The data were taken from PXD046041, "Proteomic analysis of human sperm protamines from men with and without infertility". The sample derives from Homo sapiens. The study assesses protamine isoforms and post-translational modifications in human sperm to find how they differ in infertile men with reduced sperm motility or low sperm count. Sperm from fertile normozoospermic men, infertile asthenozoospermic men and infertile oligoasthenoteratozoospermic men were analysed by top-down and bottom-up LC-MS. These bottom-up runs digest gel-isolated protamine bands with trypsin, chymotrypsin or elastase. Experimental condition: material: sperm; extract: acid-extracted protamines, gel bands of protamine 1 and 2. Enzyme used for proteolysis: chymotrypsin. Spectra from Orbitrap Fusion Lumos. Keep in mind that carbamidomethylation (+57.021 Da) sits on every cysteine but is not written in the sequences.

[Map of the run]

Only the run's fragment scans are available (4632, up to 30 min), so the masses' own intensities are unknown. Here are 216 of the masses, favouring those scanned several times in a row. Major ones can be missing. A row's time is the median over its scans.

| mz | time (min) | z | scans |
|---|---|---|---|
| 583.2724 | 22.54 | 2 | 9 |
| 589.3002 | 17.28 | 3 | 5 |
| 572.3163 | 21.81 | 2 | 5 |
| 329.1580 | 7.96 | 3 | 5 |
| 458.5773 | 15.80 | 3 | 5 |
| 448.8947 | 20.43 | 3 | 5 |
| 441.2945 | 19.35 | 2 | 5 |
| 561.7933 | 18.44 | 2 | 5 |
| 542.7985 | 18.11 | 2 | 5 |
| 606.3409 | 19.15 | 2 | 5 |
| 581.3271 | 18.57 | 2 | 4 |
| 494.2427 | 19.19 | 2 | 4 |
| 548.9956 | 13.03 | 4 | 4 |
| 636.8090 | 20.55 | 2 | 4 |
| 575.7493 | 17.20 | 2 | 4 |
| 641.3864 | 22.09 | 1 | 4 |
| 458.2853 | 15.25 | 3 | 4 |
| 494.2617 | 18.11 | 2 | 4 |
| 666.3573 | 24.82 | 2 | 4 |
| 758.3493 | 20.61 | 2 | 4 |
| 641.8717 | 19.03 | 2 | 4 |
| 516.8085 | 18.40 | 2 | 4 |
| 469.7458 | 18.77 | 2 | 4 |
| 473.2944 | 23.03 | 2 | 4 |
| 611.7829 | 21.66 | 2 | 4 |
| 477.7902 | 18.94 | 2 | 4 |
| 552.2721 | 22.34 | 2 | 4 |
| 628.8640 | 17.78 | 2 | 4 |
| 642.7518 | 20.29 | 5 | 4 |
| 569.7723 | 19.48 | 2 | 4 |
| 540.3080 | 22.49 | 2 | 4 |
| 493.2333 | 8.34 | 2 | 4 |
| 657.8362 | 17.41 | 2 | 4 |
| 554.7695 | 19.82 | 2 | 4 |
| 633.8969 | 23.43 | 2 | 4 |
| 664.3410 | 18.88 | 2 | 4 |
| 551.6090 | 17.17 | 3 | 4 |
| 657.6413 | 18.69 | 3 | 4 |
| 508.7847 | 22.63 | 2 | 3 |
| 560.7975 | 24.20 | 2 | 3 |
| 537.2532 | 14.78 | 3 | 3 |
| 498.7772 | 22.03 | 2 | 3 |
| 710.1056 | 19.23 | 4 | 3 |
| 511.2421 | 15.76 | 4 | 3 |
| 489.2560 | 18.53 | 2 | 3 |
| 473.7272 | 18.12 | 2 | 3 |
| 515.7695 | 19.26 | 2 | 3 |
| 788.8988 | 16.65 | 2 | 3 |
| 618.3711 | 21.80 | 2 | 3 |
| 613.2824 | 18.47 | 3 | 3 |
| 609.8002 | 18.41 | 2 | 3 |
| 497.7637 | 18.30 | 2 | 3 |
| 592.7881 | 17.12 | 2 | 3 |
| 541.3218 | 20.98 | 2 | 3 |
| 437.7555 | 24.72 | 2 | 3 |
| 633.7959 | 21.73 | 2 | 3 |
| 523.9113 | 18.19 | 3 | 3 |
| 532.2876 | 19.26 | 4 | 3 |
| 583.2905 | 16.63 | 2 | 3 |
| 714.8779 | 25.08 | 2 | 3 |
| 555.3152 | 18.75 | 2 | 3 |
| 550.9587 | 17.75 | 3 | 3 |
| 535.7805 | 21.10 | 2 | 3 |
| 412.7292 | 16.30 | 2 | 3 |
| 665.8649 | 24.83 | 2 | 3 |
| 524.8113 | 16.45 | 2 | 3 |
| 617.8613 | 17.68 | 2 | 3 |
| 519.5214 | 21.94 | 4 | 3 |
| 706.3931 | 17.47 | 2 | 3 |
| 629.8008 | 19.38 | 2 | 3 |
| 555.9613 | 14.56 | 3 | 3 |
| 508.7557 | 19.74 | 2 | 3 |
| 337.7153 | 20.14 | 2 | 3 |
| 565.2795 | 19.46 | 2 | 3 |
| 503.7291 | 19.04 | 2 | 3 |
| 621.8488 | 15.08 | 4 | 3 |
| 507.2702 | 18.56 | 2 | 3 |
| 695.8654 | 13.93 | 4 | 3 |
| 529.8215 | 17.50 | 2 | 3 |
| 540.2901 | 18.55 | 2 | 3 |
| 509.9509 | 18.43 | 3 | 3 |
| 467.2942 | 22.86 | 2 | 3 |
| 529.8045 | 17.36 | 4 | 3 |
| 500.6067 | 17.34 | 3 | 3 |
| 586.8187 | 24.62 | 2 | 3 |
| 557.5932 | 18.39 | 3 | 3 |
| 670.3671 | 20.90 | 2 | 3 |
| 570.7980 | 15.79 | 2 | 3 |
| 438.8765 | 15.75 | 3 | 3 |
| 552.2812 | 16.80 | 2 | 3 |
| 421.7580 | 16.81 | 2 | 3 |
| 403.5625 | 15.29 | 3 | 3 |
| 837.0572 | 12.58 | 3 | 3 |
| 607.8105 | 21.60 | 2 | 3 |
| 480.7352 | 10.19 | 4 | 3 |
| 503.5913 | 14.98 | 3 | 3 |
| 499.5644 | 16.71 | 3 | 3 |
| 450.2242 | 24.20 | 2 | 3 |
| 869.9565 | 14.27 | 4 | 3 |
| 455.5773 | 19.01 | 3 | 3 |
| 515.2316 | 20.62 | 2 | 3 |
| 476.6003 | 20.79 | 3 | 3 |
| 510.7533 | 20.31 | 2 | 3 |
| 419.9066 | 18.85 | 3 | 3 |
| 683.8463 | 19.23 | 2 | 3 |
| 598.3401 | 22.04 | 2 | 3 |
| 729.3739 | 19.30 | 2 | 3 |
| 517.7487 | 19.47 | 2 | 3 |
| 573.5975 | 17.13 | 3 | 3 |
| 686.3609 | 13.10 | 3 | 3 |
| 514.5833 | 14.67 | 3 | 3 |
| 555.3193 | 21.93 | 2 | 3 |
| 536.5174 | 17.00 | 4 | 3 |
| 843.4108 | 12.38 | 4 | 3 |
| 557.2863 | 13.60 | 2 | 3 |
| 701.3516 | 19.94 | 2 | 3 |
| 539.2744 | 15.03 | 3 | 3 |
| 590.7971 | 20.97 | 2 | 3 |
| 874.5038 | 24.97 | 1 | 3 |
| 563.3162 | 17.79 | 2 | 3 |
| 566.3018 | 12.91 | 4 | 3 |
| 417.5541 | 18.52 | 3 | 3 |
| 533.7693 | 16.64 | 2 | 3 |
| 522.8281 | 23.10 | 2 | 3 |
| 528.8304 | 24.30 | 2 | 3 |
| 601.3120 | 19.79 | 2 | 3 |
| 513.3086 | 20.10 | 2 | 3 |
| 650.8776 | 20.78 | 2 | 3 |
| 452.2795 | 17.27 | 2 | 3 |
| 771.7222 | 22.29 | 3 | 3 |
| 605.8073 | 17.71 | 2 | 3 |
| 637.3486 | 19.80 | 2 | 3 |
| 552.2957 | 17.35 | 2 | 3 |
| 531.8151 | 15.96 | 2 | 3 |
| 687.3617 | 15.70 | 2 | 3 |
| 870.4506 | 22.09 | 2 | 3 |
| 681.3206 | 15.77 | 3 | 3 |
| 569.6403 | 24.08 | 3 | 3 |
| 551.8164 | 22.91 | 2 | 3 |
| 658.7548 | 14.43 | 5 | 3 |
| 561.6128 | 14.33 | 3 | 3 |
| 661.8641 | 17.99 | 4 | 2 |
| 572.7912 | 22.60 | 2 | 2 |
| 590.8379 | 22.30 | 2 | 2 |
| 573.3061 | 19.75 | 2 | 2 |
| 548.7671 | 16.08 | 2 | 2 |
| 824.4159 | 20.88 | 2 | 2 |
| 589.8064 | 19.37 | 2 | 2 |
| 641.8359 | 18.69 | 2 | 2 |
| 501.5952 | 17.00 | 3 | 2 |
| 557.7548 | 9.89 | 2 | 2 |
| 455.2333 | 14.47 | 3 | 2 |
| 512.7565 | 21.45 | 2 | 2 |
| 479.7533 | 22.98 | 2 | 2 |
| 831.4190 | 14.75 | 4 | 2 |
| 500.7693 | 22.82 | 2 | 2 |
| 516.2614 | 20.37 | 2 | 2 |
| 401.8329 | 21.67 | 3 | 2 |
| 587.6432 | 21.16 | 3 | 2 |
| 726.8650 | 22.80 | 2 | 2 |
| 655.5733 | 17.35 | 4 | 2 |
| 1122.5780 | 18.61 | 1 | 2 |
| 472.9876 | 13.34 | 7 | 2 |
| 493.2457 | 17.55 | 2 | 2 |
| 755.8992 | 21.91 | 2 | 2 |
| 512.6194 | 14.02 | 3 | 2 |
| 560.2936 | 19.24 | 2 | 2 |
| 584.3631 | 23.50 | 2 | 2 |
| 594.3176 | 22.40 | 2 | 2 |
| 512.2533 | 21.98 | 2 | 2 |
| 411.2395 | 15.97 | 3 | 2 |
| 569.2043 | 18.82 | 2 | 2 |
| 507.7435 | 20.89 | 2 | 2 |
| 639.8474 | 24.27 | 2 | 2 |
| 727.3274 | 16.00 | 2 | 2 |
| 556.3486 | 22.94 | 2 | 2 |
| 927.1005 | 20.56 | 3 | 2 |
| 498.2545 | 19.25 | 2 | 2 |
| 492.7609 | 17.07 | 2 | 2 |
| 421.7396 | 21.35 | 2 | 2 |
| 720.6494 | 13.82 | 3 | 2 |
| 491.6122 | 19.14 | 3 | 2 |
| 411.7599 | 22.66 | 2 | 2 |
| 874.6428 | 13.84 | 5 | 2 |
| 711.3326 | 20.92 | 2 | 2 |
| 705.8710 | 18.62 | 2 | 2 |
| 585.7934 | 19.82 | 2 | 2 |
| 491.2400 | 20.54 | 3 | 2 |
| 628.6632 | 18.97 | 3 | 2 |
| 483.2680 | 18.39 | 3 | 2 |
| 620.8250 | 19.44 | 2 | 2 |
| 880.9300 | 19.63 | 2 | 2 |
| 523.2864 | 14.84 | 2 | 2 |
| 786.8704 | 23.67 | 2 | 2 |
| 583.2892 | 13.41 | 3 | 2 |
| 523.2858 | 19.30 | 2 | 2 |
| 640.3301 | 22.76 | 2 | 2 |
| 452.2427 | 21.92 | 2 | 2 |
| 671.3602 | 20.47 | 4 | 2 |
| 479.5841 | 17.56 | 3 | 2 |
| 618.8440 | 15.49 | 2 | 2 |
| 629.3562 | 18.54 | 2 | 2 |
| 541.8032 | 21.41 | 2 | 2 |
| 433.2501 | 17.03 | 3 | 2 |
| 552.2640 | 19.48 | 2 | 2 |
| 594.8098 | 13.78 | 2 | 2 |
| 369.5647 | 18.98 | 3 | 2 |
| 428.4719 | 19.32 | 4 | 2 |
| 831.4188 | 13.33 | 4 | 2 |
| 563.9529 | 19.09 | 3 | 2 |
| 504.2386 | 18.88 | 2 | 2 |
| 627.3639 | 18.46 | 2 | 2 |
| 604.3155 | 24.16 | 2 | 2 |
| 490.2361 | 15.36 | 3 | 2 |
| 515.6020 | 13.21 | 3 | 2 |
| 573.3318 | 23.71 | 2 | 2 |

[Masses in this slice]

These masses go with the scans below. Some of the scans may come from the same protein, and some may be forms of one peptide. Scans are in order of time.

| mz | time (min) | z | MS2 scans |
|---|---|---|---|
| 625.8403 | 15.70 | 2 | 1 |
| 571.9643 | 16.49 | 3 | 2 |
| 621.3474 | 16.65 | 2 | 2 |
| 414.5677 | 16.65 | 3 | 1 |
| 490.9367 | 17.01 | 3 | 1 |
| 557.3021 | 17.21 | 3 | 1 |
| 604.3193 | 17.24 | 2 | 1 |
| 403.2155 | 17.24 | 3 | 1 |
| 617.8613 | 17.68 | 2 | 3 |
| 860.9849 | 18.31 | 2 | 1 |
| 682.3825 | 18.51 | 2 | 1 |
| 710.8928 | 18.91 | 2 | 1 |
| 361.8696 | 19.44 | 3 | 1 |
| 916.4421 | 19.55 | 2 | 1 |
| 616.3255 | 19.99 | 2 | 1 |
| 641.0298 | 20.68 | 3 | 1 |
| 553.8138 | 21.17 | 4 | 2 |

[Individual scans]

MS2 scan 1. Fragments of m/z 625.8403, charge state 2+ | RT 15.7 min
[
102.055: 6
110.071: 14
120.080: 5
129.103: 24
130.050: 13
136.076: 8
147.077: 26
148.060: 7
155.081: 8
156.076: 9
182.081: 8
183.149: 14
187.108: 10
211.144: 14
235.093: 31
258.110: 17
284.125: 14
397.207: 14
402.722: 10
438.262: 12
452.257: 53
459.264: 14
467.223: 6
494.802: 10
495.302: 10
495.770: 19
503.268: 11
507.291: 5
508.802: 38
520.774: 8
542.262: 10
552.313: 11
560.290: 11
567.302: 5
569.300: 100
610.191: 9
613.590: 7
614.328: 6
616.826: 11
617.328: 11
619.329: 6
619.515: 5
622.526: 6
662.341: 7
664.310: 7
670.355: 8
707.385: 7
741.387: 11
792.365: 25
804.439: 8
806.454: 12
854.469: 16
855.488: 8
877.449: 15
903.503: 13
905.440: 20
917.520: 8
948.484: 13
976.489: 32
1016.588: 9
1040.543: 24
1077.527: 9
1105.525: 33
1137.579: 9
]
Sequences that fit:
  LPGELAKHAVSE (0.99)
Labelled peaks:
- 148.060: y1
- 235.093: y2
- 542.262: y5
- 670.355: y6
- 741.387: y7
- 854.469: y8
- 1040.543: y10
- 520.774: y10^2
- 1137.579: y11
- 569.300: y11^2
- 211.144: b2
- 397.207: b4
- 917.520: b9
- 459.264: b9^2
- 1016.588: b10
- 508.802: b10^2
- 552.313: b11^2
- 130.050: y1-H2O
- 560.290: y11-H2O^2
- 183.149: a2
- 616.826: parent-H2O^2
- 617.328: parent-NH3^2
- 155.081: int(PG)
- 187.108: int(VS)
- 284.125: int(PGE)
- 102.055: E immonium
- 110.071: H immonium

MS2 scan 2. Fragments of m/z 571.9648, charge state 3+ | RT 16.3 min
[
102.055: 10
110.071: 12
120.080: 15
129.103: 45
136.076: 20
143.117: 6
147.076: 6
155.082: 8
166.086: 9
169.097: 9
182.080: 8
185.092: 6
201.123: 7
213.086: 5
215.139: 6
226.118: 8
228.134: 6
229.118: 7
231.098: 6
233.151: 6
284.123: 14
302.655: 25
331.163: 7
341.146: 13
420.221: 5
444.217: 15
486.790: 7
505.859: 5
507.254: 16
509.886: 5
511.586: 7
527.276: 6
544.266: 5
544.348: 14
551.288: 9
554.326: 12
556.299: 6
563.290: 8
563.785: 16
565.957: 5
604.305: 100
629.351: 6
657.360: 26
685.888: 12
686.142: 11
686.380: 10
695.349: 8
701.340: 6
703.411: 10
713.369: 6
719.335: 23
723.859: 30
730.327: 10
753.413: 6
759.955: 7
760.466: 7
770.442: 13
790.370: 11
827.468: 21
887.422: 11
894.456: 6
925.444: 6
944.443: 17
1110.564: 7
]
Sequences that fit:
  KNTEALLGPADPSASSR (0.99)
Labelled peaks:
- 420.221: y4
- 507.254: y5
- 604.305: y6
- 302.655: y6^2
- 719.335: y7
- 790.370: y8
- 887.422: y9
- 444.217: y9^2
- 944.443: y10
- 544.266: b5
- 657.360: b6
- 770.442: b7
- 827.468: b8
- 226.118: b2-NH3
- 753.413: b7-NH3
- 565.957: parent-H2O^3
- 155.082: int(GP)
- 169.097: int(PA)
- 185.092: int(PS)
- 213.086: int(DP)
- 231.098: int(TE)
- 284.123: int(PAD)
- 341.146: int(GPAD)
- 102.055: E immonium

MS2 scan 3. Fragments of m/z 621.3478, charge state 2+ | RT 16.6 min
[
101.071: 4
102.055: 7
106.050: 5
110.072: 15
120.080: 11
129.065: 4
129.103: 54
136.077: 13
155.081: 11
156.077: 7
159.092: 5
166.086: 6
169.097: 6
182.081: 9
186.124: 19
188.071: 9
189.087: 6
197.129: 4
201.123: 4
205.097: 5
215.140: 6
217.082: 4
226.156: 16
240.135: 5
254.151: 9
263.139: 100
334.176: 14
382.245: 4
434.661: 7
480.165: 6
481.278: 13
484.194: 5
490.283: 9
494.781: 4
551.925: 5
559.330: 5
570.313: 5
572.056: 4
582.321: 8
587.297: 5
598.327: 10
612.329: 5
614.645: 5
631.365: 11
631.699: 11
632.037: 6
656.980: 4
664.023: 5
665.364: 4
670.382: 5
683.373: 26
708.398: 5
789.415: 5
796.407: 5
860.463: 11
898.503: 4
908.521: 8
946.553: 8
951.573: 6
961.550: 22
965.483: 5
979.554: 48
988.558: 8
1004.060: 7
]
Sequences that fit:
  GPVKAETPKAPF (0.99)
Labelled peaks:
- 166.086: y1
- 263.139: y2
- 334.176: y3
- 559.330: y5
- 789.415: y7
- 860.463: y8
- 988.558: y9
- 494.781: y9^2
- 155.081: b2
- 254.151: b3
- 382.245: b4
- 582.321: b6
- 683.373: b7
- 908.521: b9
- 979.554: b10
- 490.283: b10^2
- 665.364: b7-H2O
- 961.550: b10-H2O
- 481.278: b10-H2O^2
- 226.156: a3
- 169.097: int(AP)
- 197.129: int(PV)
- 102.055: E immonium
- 120.080: F immonium

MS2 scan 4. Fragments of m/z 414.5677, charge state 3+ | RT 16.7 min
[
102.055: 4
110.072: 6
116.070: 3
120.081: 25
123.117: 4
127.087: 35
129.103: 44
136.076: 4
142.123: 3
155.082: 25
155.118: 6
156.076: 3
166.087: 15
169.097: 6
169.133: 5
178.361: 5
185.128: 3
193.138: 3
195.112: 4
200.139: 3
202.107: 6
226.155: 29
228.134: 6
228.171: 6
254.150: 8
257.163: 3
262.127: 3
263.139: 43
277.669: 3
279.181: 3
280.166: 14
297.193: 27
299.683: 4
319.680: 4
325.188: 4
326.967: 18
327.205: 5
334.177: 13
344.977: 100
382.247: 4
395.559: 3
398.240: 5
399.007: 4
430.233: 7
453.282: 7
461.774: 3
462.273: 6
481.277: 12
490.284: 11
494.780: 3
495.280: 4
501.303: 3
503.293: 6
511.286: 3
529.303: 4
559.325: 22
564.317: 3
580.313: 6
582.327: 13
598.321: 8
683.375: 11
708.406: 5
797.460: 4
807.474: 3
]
Same neutral mass as scan 3, at another charge and at about the same time. The peaks in common include that scan's b6, b7, b10^2, y1, y2, y3, y5 and y9^2.
Sequences that fit:
  GPVKAETPKAPF (0.99)
Labelled peaks:
- 166.087: y1
- 263.139: y2
- 334.177: y3
- 462.273: y4
- 559.325: y5
- 280.166: y5^2
- 494.780: y9^2
- 395.559: y11^3
- 155.082: b2
- 254.150: b3
- 382.247: b4
- 453.282: b5
- 582.327: b6
- 683.375: b7
- 490.284: b10^2
- 564.317: b6-H2O
- 481.277: b10-H2O^2
- 127.087: a2
- 226.155: a3
- 169.097: int(AP)
- 200.139: int(KA)
- 228.171: int(VK)
- 297.193: int(PKA)
- 327.205: int(TPK)
- 398.240: int(TPKA)
- 430.233: int(KAET)
- 102.055: E immonium
- 120.081: F immonium
- 495.280: y9^2 M+1

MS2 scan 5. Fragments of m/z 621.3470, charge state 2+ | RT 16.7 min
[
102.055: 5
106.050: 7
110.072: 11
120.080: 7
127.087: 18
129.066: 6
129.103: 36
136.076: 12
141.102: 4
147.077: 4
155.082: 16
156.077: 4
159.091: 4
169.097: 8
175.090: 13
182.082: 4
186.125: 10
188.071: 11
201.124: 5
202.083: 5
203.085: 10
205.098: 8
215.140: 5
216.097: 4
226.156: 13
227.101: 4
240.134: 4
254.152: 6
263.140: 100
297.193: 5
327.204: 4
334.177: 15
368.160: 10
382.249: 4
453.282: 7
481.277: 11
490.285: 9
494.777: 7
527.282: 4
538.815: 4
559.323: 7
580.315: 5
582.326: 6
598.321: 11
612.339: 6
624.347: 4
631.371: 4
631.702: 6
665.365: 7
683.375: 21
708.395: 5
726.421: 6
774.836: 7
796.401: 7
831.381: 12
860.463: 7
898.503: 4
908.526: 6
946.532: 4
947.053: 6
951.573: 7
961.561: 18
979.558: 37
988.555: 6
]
The same precursor as scan 3 and at about the same time. Shared peaks include that scan's b10, b10^2, y2, y3, y5, y8, y9 and y9^2.
Sequences that fit:
  GPVKAETPKAPF (0.99)
Labelled peaks:
- 263.140: y2
- 334.177: y3
- 559.323: y5
- 860.463: y8
- 988.555: y9
- 494.777: y9^2
- 155.082: b2
- 254.152: b3
- 382.249: b4
- 453.282: b5
- 582.326: b6
- 683.375: b7
- 908.526: b9
- 979.558: b10
- 490.285: b10^2
- 538.815: b11^2
- 665.365: b7-H2O
- 961.561: b10-H2O
- 481.277: b10-H2O^2
- 127.087: a2
- 226.156: a3
- 612.339: parent-H2O^2
- 141.102: int(AP-CO)
- 169.097: int(AP)
- 297.193: int(PKA)
- 327.204: int(TPK)
- 102.055: E immonium
- 120.080: F immonium

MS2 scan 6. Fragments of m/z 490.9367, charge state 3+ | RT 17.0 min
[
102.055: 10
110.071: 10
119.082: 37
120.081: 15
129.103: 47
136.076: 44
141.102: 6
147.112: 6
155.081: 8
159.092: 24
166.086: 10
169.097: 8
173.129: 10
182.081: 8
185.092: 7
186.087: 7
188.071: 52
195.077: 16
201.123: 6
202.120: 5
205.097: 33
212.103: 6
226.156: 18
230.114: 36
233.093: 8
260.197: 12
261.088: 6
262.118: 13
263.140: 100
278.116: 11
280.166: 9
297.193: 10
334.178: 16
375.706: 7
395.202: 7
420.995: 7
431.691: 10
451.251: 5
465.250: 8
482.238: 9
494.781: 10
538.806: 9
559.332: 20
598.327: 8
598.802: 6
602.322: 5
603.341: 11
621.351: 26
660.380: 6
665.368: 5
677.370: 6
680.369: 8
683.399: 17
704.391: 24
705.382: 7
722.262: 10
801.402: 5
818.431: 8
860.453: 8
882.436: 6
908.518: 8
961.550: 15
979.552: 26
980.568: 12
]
Relative to scan 4, this peptide measures about 229.11 Da heavier. The peaks in common include that scan's y1, y2, y3, y5, y5^2 and y9^2.
Sequences that fit:
  TQGPVKAETPKAPF (0.99)
Labelled peaks:
- 166.086: y1
- 263.140: y2
- 334.178: y3
- 559.332: y5
- 280.166: y5^2
- 660.380: y6
- 860.453: y8
- 494.781: y9^2
- 621.351: y12^2
- 230.114: b2
- 212.103: b2-H2O
- 465.250: b5-H2O
- 665.368: b7-NH3
- 202.120: a2
- 297.193: int(PKA)
- 102.055: E immonium
- 120.081: F immonium

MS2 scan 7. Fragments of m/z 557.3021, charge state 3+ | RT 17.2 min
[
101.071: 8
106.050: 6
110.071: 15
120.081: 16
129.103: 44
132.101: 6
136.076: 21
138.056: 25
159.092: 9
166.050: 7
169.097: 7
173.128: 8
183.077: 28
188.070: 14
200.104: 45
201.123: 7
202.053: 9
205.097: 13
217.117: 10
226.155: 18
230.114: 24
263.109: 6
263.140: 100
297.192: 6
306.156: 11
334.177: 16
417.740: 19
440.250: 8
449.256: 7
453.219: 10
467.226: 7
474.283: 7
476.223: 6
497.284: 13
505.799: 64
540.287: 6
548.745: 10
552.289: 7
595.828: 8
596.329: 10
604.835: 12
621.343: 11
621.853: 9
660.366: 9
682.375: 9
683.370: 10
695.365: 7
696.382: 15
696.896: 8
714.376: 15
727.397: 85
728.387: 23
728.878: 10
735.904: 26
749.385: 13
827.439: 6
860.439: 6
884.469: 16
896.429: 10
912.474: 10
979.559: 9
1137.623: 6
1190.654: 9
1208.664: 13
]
Sequences that fit:
  AQTQGPVKAETPKAPF (0.90)
Labelled peaks:
- 263.140: y2
- 334.177: y3
- 735.904: y14^2
- 200.104: b2
- 183.077: b2-NH3
- 297.192: int(PKA)
- 101.071: Q immonium
- 120.081: F immonium

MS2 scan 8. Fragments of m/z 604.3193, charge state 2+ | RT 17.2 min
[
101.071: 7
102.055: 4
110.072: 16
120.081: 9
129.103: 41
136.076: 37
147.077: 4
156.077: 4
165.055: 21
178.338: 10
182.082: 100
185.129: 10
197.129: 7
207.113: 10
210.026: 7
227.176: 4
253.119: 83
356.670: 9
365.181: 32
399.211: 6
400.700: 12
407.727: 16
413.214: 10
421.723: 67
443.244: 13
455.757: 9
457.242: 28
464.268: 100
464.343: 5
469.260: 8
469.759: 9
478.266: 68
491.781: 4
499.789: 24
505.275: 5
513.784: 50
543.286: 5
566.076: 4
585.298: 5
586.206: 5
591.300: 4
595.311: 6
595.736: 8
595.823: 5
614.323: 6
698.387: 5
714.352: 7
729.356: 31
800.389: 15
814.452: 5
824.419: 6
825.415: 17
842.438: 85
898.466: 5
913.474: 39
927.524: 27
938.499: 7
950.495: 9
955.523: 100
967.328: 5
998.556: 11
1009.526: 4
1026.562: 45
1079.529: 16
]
Sequences that fit:
  KEERADLIAY (0.99)
Labelled peaks:
- 182.082: y1
- 253.119: y2
- 950.495: y8
- 543.286: b4
- 614.323: b5
- 729.356: b6
- 365.181: b6^2
- 842.438: b7
- 421.723: b7^2
- 955.523: b8
- 478.266: b8^2
- 1026.562: b9
- 513.784: b9^2
- 356.670: b6-NH3^2
- 825.415: b7-NH3
- 413.214: b7-NH3^2
- 938.499: b8-NH3
- 469.260: b8-H2O^2
- 1009.526: b9-NH3
- 505.275: b9-NH3^2
- 927.524: a8
- 595.311: parent-H2O^2
- 185.129: int(IA)
- 227.176: int(LI)
- 102.055: E immonium
- 136.076: Y immonium
- 469.759: b8-H2O^2 M+1

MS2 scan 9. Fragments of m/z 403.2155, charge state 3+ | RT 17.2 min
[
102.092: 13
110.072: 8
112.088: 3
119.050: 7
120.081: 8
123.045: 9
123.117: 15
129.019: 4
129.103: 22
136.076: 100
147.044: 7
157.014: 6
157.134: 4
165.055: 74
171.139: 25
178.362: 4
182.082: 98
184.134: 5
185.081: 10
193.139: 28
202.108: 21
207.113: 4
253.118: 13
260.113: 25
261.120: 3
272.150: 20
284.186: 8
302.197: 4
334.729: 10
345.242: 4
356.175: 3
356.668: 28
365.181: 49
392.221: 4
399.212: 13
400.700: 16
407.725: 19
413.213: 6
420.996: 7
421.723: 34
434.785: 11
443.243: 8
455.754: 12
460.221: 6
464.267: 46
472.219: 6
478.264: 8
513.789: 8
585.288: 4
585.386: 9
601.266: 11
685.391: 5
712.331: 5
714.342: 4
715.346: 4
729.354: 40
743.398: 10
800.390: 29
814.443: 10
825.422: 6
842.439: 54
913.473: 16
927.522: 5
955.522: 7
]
Same neutral mass as scan 8, at another charge and at about the same time. The peaks in common include that scan's b6^2, b7, b7^2, b8, b8^2, b9^2, y1 and y2.
Sequences that fit:
  KEERADLIAY (0.99)
Labelled peaks:
- 182.082: y1
- 253.118: y2
- 272.150: b4^2
- 729.354: b6
- 365.181: b6^2
- 842.439: b7
- 421.723: b7^2
- 955.522: b8
- 478.264: b8^2
- 513.789: b9^2
- 712.331: b6-NH3
- 356.175: b6-H2O^2
- 356.668: b6-NH3^2
- 413.213: b7-NH3^2
- 814.443: a7
- 927.522: a8
- 472.219: int(ERAD)
- 112.088: R-NH3 immonium
- 136.076: Y immonium

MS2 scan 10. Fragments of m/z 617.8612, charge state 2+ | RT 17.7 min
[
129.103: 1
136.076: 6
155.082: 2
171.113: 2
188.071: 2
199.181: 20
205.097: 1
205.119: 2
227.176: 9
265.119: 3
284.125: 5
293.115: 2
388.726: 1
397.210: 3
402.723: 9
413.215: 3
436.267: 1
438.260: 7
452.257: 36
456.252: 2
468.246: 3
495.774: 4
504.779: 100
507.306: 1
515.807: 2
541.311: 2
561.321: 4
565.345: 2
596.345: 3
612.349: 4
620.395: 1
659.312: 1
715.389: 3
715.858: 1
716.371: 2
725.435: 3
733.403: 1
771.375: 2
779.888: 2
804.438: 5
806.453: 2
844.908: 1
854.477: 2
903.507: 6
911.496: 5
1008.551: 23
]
Sequences that fit:
  LLPGELAKHAVS (0.99)
Labelled peaks:
- 205.119: y2
- 413.215: y4
- 541.311: y5
- 612.349: y6
- 725.435: y7
- 854.477: y8
- 911.496: y9
- 456.252: y9^2
- 1008.551: y10
- 504.779: y10^2
- 561.321: y11^2
- 227.176: b2
- 515.807: b10^2
- 565.345: b11^2
- 495.774: y10-H2O^2
- 199.181: a2
- 155.082: int(PG)
- 171.113: int(AV)
- 284.125: int(PGE)
- 397.210: int(LPGE)
- 436.267: int(KHAV)
- 468.246: int(PGELA)
- 596.345: int(PGELAK)

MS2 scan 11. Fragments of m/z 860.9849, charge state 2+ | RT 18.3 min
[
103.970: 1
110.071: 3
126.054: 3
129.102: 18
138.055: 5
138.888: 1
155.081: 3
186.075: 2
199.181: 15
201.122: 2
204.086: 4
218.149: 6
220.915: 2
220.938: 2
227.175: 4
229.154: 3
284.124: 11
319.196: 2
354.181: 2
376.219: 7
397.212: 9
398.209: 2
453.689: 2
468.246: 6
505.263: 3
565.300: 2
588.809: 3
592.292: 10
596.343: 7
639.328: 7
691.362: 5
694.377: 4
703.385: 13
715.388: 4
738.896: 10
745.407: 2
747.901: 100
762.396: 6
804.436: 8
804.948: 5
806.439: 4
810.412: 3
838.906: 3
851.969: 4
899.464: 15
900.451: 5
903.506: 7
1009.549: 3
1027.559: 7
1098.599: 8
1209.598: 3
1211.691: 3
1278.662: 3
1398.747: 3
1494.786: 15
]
Compared with scan 10, this peptide measures about 486.25 Da heavier. Recurring here: that scan's b2. Shifted by that mass: scan 10's y2 to 691.362 (y7 here), y4 to 899.464 (y9 here), y5 to 1027.559 (y10 here), y6 to 1098.599 (y11 here), y7 to 1211.691 (y12 here).
Sequences that fit:
  LLPGELAKHAVSEGTKA (0.99)
Labelled peaks:
- 218.149: y2
- 319.196: y3
- 376.219: y4
- 505.263: y5
- 592.292: y6
- 691.362: y7
- 762.396: y8
- 899.464: y9
- 1027.559: y10
- 1098.599: y11
- 1211.691: y12
- 1494.786: y15
- 747.901: y15^2
- 804.436: y16^2
- 227.175: b2
- 201.122: y2-NH3
- 1009.549: y10-H2O
- 738.896: y15-H2O^2
- 199.181: a2
- 851.969: parent-H2O^2
- 155.081: int(PG)
- 284.124: int(PGE)
- 468.246: int(PGELA)
- 596.343: int(PGELAK)
- 110.071: H immonium

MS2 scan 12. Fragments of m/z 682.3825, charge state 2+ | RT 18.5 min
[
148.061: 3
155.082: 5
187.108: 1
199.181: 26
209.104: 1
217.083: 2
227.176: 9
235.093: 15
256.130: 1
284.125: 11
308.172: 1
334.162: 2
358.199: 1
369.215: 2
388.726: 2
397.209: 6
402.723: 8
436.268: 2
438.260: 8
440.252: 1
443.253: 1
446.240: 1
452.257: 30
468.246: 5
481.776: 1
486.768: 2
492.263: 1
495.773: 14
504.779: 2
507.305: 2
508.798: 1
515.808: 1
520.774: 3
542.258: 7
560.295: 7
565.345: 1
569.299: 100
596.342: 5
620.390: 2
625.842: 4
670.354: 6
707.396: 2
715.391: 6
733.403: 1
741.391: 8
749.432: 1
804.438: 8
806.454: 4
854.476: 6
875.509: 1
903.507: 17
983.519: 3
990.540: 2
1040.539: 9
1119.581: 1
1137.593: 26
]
Against scan 1, the neutral mass is about 113.08 Da heavier. Shared peaks include scan 1's y5, y6, y7, y8, y10, y10^2, y11 and y11^2. Shifted by that mass, divided by the ion's charge: scan 1's b9^2 to 515.808 (b10^2 here), b10^2 to 565.345 (b11^2 here).
Sequences that fit:
  LLPGELAKHAVSE (0.99)
Labelled peaks:
- 148.061: y1
- 235.093: y2
- 334.162: y3
- 542.258: y5
- 670.354: y6
- 741.391: y7
- 854.476: y8
- 983.519: y9
- 492.263: y9^2
- 1040.539: y10
- 520.774: y10^2
- 1137.593: y11
- 569.299: y11^2
- 625.842: y12^2
- 227.176: b2
- 515.808: b10^2
- 565.345: b11^2
- 217.083: y2-H2O
- 1119.581: y11-H2O
- 560.295: y11-H2O^2
- 199.181: a2
- 155.082: int(PG)
- 187.108: int(VS)
- 209.104: int(HA)
- 284.125: int(PGE)
- 308.172: int(HAV)
- 397.209: int(LPGE)
- 436.268: int(KHAV)
- 468.246: int(PGELA)
- 596.342: int(PGELAK)

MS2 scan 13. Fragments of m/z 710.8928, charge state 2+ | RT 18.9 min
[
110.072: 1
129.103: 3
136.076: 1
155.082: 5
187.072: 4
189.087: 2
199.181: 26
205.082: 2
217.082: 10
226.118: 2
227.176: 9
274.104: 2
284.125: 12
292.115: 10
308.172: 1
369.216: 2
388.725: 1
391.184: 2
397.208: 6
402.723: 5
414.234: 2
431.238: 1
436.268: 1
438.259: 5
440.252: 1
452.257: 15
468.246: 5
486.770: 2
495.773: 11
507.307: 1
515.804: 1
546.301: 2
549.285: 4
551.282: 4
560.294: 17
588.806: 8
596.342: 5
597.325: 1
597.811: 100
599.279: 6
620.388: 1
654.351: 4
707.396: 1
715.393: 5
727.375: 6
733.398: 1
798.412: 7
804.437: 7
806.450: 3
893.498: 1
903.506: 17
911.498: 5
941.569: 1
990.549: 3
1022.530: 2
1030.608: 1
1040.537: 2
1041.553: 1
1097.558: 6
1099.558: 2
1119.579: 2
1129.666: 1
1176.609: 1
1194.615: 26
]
Relative to scan 12, the neutral mass is about 57.02 Da heavier. Recurring here: that scan's b2 and b10^2. Moved by the same mass: that scan's y1 to 205.082 (y2 here), y2 to 292.115 (y3 here), y3 to 391.184 (y4 here), y5 to 599.279 (y6 here), y6 to 727.375 (y7 here).
Sequences that fit:
  LLPGELAKHAVSEG (0.99)
Labelled peaks:
- 205.082: y2
- 292.115: y3
- 391.184: y4
- 599.279: y6
- 727.375: y7
- 798.412: y8
- 911.498: y9
- 1040.537: y10
- 1097.558: y11
- 549.285: y11^2
- 1194.615: y12
- 597.811: y12^2
- 654.351: y13^2
- 227.176: b2
- 1030.608: b10
- 515.804: b10^2
- 1129.666: b11
- 187.072: y2-H2O
- 274.104: y3-H2O
- 1022.530: y10-H2O
- 1176.609: y12-H2O
- 588.806: y12-H2O^2
- 941.569: b9-H2O
- 199.181: a2
- 155.082: int(PG)
- 189.087: int(SE-CO)
- 217.082: int(SE)
- 284.125: int(PGE)
- 308.172: int(HAV)
- 397.208: int(LPGE)
- 436.268: int(KHAV)
- 468.246: int(PGELA)
- 596.342: int(PGELAK)
- 110.072: H immonium

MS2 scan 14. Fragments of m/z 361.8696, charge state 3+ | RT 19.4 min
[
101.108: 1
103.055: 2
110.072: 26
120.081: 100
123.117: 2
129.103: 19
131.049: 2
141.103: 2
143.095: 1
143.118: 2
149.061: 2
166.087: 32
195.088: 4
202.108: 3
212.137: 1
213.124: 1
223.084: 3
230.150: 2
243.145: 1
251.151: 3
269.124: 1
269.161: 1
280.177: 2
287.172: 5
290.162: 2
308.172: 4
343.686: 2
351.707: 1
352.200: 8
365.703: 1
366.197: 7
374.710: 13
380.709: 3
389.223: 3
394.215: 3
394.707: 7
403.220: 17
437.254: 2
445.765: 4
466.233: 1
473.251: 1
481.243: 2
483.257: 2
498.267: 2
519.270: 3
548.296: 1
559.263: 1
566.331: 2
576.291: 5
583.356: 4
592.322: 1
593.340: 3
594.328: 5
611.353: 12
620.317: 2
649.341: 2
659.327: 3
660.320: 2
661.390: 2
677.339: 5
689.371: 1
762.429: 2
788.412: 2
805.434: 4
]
Sequences that fit:
  KTGPNLHGLF (0.99)
Labelled peaks:
- 166.087: y1
- 473.251: y4
- 230.150: b2
- 287.172: b3
- 498.267: b5
- 611.353: b6
- 374.710: b7^2
- 805.434: b8
- 403.220: b8^2
- 212.137: b2-H2O
- 213.124: b2-NH3
- 269.161: b3-H2O
- 481.243: b5-NH3
- 593.340: b6-H2O
- 594.328: b6-NH3
- 365.703: b7-H2O^2
- 366.197: b7-NH3^2
- 788.412: b8-NH3
- 394.215: b8-H2O^2
- 394.707: b8-NH3^2
- 101.108: a1
- 583.356: a6
- 195.088: int(HG)
- 251.151: int(LH)
- 269.124: int(GPN)
- 308.172: int(LHG)
- 519.270: int(PNLHG)
- 110.072: H immonium
- 120.081: F immonium

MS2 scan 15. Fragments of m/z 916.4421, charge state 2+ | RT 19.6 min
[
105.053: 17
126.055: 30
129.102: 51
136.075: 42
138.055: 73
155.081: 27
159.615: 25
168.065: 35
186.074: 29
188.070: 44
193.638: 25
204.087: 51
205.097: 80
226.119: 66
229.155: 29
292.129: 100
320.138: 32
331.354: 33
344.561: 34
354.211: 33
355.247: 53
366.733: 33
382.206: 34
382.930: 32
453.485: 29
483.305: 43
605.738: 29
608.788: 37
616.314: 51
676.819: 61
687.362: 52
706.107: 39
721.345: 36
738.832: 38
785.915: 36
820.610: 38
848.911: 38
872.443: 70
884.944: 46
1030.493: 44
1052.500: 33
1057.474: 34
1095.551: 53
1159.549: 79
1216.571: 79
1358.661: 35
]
Sequences that fit:
  RVVQGM(+15.99)GQGTEGPGAVSW (0.99)
Labelled peaks:
- 205.097: y1
- 292.129: y2
- 616.314: y6
- 355.247: b3
- 483.305: b4
- 687.362: b6
- 872.443: b8
- 1030.493: b10
- 1159.549: b11
- 1216.571: b12
- 608.788: b12^2
- 721.345: b15^2
- 1095.551: b11-CH4SO
- 676.819: b14-H2O^2
- 226.119: int(PGA)

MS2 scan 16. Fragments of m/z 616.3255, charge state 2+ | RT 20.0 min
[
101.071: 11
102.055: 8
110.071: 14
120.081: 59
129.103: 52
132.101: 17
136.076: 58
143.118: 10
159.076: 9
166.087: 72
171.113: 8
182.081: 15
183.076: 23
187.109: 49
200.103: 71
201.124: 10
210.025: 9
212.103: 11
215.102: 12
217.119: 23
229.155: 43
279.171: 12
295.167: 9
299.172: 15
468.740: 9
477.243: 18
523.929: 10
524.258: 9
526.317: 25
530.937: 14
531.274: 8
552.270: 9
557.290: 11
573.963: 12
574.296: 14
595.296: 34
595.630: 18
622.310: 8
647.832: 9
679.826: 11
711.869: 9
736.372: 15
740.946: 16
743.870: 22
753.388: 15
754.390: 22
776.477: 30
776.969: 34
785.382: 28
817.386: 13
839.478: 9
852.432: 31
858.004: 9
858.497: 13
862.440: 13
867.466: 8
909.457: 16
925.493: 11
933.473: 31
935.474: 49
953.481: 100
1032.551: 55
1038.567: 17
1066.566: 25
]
Sequences that fit:
  AQVARPGGDTIF (0.99)
Labelled peaks:
- 166.087: y1
- 279.171: y2
- 552.270: y5
- 862.440: y8
- 933.473: y9
- 1032.551: y10
- 200.103: b2
- 299.172: b3
- 526.317: b5
- 852.432: b9
- 953.481: b10
- 477.243: b10^2
- 1066.566: b11
- 183.076: b2-NH3
- 935.474: b10-H2O
- 925.493: a10
- 1038.567: a11
- 143.118: int(VA-CO)
- 171.113: int(VA)
- 212.103: int(PGG)
- 101.071: Q immonium
- 120.081: F immonium

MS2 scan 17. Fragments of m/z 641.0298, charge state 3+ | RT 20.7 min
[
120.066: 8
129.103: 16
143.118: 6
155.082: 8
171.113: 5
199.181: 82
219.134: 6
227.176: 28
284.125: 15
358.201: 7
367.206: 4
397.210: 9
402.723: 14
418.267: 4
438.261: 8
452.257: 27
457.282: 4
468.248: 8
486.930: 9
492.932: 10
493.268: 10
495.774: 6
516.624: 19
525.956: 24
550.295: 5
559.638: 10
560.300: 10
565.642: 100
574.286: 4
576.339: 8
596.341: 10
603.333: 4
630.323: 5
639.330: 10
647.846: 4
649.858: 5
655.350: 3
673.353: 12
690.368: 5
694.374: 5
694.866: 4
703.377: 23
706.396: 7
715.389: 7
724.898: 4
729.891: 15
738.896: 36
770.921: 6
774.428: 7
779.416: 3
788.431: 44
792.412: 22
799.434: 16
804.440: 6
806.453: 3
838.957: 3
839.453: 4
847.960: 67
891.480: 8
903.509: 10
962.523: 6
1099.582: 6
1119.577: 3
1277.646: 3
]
Relative to scan 11, the neutral mass is about 200.11 Da heavier. Recurring here: scan 11's b2. Moved by the same mass: scan 11's y2 to 418.267 (y4 here), y4 to 576.339 (y6 here), y6 to 792.412 (y8 here), y7 to 891.480 (y9 here), y8 to 962.523 (y10 here).
Sequences that fit:
  LLPGELAKHAVSEGTKAVT (0.99)
Labelled peaks:
- 120.066: y1
- 219.134: y2
- 418.267: y4
- 576.339: y6
- 792.412: y8
- 891.480: y9
- 962.523: y10
- 1099.582: y11
- 550.295: y11^2
- 649.858: y13^2
- 706.396: y14^2
- 770.921: y15^2
- 799.434: y16^2
- 847.960: y17^2
- 565.642: y17^3
- 603.333: y18^3
- 227.176: b2
- 838.957: y17-H2O^2
- 839.453: y17-NH3^2
- 199.181: a2
- 284.125: int(PGE)
- 397.210: int(LPGE)
- 468.248: int(PGELA)
- 596.341: int(PGELAK)

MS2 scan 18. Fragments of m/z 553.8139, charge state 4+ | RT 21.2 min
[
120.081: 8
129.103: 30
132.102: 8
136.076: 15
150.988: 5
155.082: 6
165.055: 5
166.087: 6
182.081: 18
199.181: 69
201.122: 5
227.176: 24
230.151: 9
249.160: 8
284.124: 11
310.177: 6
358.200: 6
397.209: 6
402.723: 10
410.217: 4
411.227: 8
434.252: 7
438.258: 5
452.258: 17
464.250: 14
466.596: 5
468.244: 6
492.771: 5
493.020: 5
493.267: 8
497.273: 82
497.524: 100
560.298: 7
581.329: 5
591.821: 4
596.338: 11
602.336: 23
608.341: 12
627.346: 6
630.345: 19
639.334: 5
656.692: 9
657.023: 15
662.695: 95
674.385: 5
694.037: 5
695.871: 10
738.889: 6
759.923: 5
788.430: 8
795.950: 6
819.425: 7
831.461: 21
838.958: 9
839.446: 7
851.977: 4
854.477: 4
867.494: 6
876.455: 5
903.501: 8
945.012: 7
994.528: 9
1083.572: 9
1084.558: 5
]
Relative to scan 17, this peptide measures about 291.16 Da heavier. Shared peaks include that scan's b2. Moved by the same mass, divided by the ion's charge: that scan's y1 to 411.227 (y3 here), y6 to 867.494 (y8 here), y8 to 1083.572 (y10 here), y11^2 to 695.871 (y13^2 here), y16^2 to 945.012 (y18^2 here).
Sequences that fit:
  LLPGELAKHAVSEGTKAVTKY (0.99)
Labelled peaks:
- 182.081: y1
- 310.177: y2
- 411.227: y3
- 581.329: y5
- 867.494: y8
- 434.252: y8^2
- 1083.572: y10
- 591.821: y11^2
- 627.346: y12^2
- 695.871: y13^2
- 464.250: y13^3
- 759.923: y14^2
- 945.012: y18^2
- 630.345: y18^3
- 662.695: y19^3
- 497.273: y19^4
- 227.176: b2
- 851.977: b17^2
- 493.267: y4-NH3
- 199.181: a2
- 284.124: int(PGE)
- 397.209: int(LPGE)
- 468.244: int(PGELA)
- 596.338: int(PGELAK)
- 136.076: Y immonium
- 497.524: y19^4 M+1

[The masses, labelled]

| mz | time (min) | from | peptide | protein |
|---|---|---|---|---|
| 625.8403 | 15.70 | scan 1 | LPGELAKHAVSE | H2BC1 (or a close relative) |
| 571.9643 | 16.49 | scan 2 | KNTEALLGPADPSASSR | IQCN |
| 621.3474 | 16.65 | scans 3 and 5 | GPVKAETPKAPF | IQCN |
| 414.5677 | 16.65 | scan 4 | GPVKAETPKAPF | IQCN |
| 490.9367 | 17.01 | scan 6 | TQGPVKAETPKAPF | IQCN |
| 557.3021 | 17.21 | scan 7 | AQTQGPVKAETPKAPF | IQCN |
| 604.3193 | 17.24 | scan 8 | KEERADLIAY | CYCS |
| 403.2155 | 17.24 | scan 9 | KEERADLIAY | CYCS |
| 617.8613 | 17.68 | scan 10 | LLPGELAKHAVS | H2BC1 (or a close relative) |
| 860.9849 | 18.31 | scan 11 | LLPGELAKHAVSEGTKA | H2BC1 (or a close relative) |
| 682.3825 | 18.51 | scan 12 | LLPGELAKHAVSE | H2BC1 (or a close relative) |
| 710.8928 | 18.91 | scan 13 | LLPGELAKHAVSEG | H2BC1 (or a close relative) |
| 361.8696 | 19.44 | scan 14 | KTGPNLHGLF | CYCS |
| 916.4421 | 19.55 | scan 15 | RVVQGM(+15.99)GQGTEGPGAVSW | IQCN |
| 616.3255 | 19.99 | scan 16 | AQVARPGGDTIF | HINT1 |
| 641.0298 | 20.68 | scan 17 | LLPGELAKHAVSEGTKAVT | H2BC1 (or a close relative) |
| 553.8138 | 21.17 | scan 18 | LLPGELAKHAVSEGTKAVTKY | H2BC1 (or a close relative) |

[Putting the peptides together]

- Scans 1, 10, 11, 12, 13, 17 and 18: 7 peptides of Histone H2B type 1-A (H2BC1, Q96A08). These scans cover residues 103-123 of its 127 residues. Each could also come from a close relative.
- Scans 2, 3, 4, 5, 6, 7 and 15: 5 peptides of IQ domain-containing protein N (IQCN, Q9H0B3). These scans cover residues 312-327, 1079-1096 and 1157-1173 of its 1180 residues.
- Scans 8, 9 and 14: 2 peptides of Cytochrome c (CYCS, P99999). These scans cover residues 28-37 and 89-98 of its 105 residues.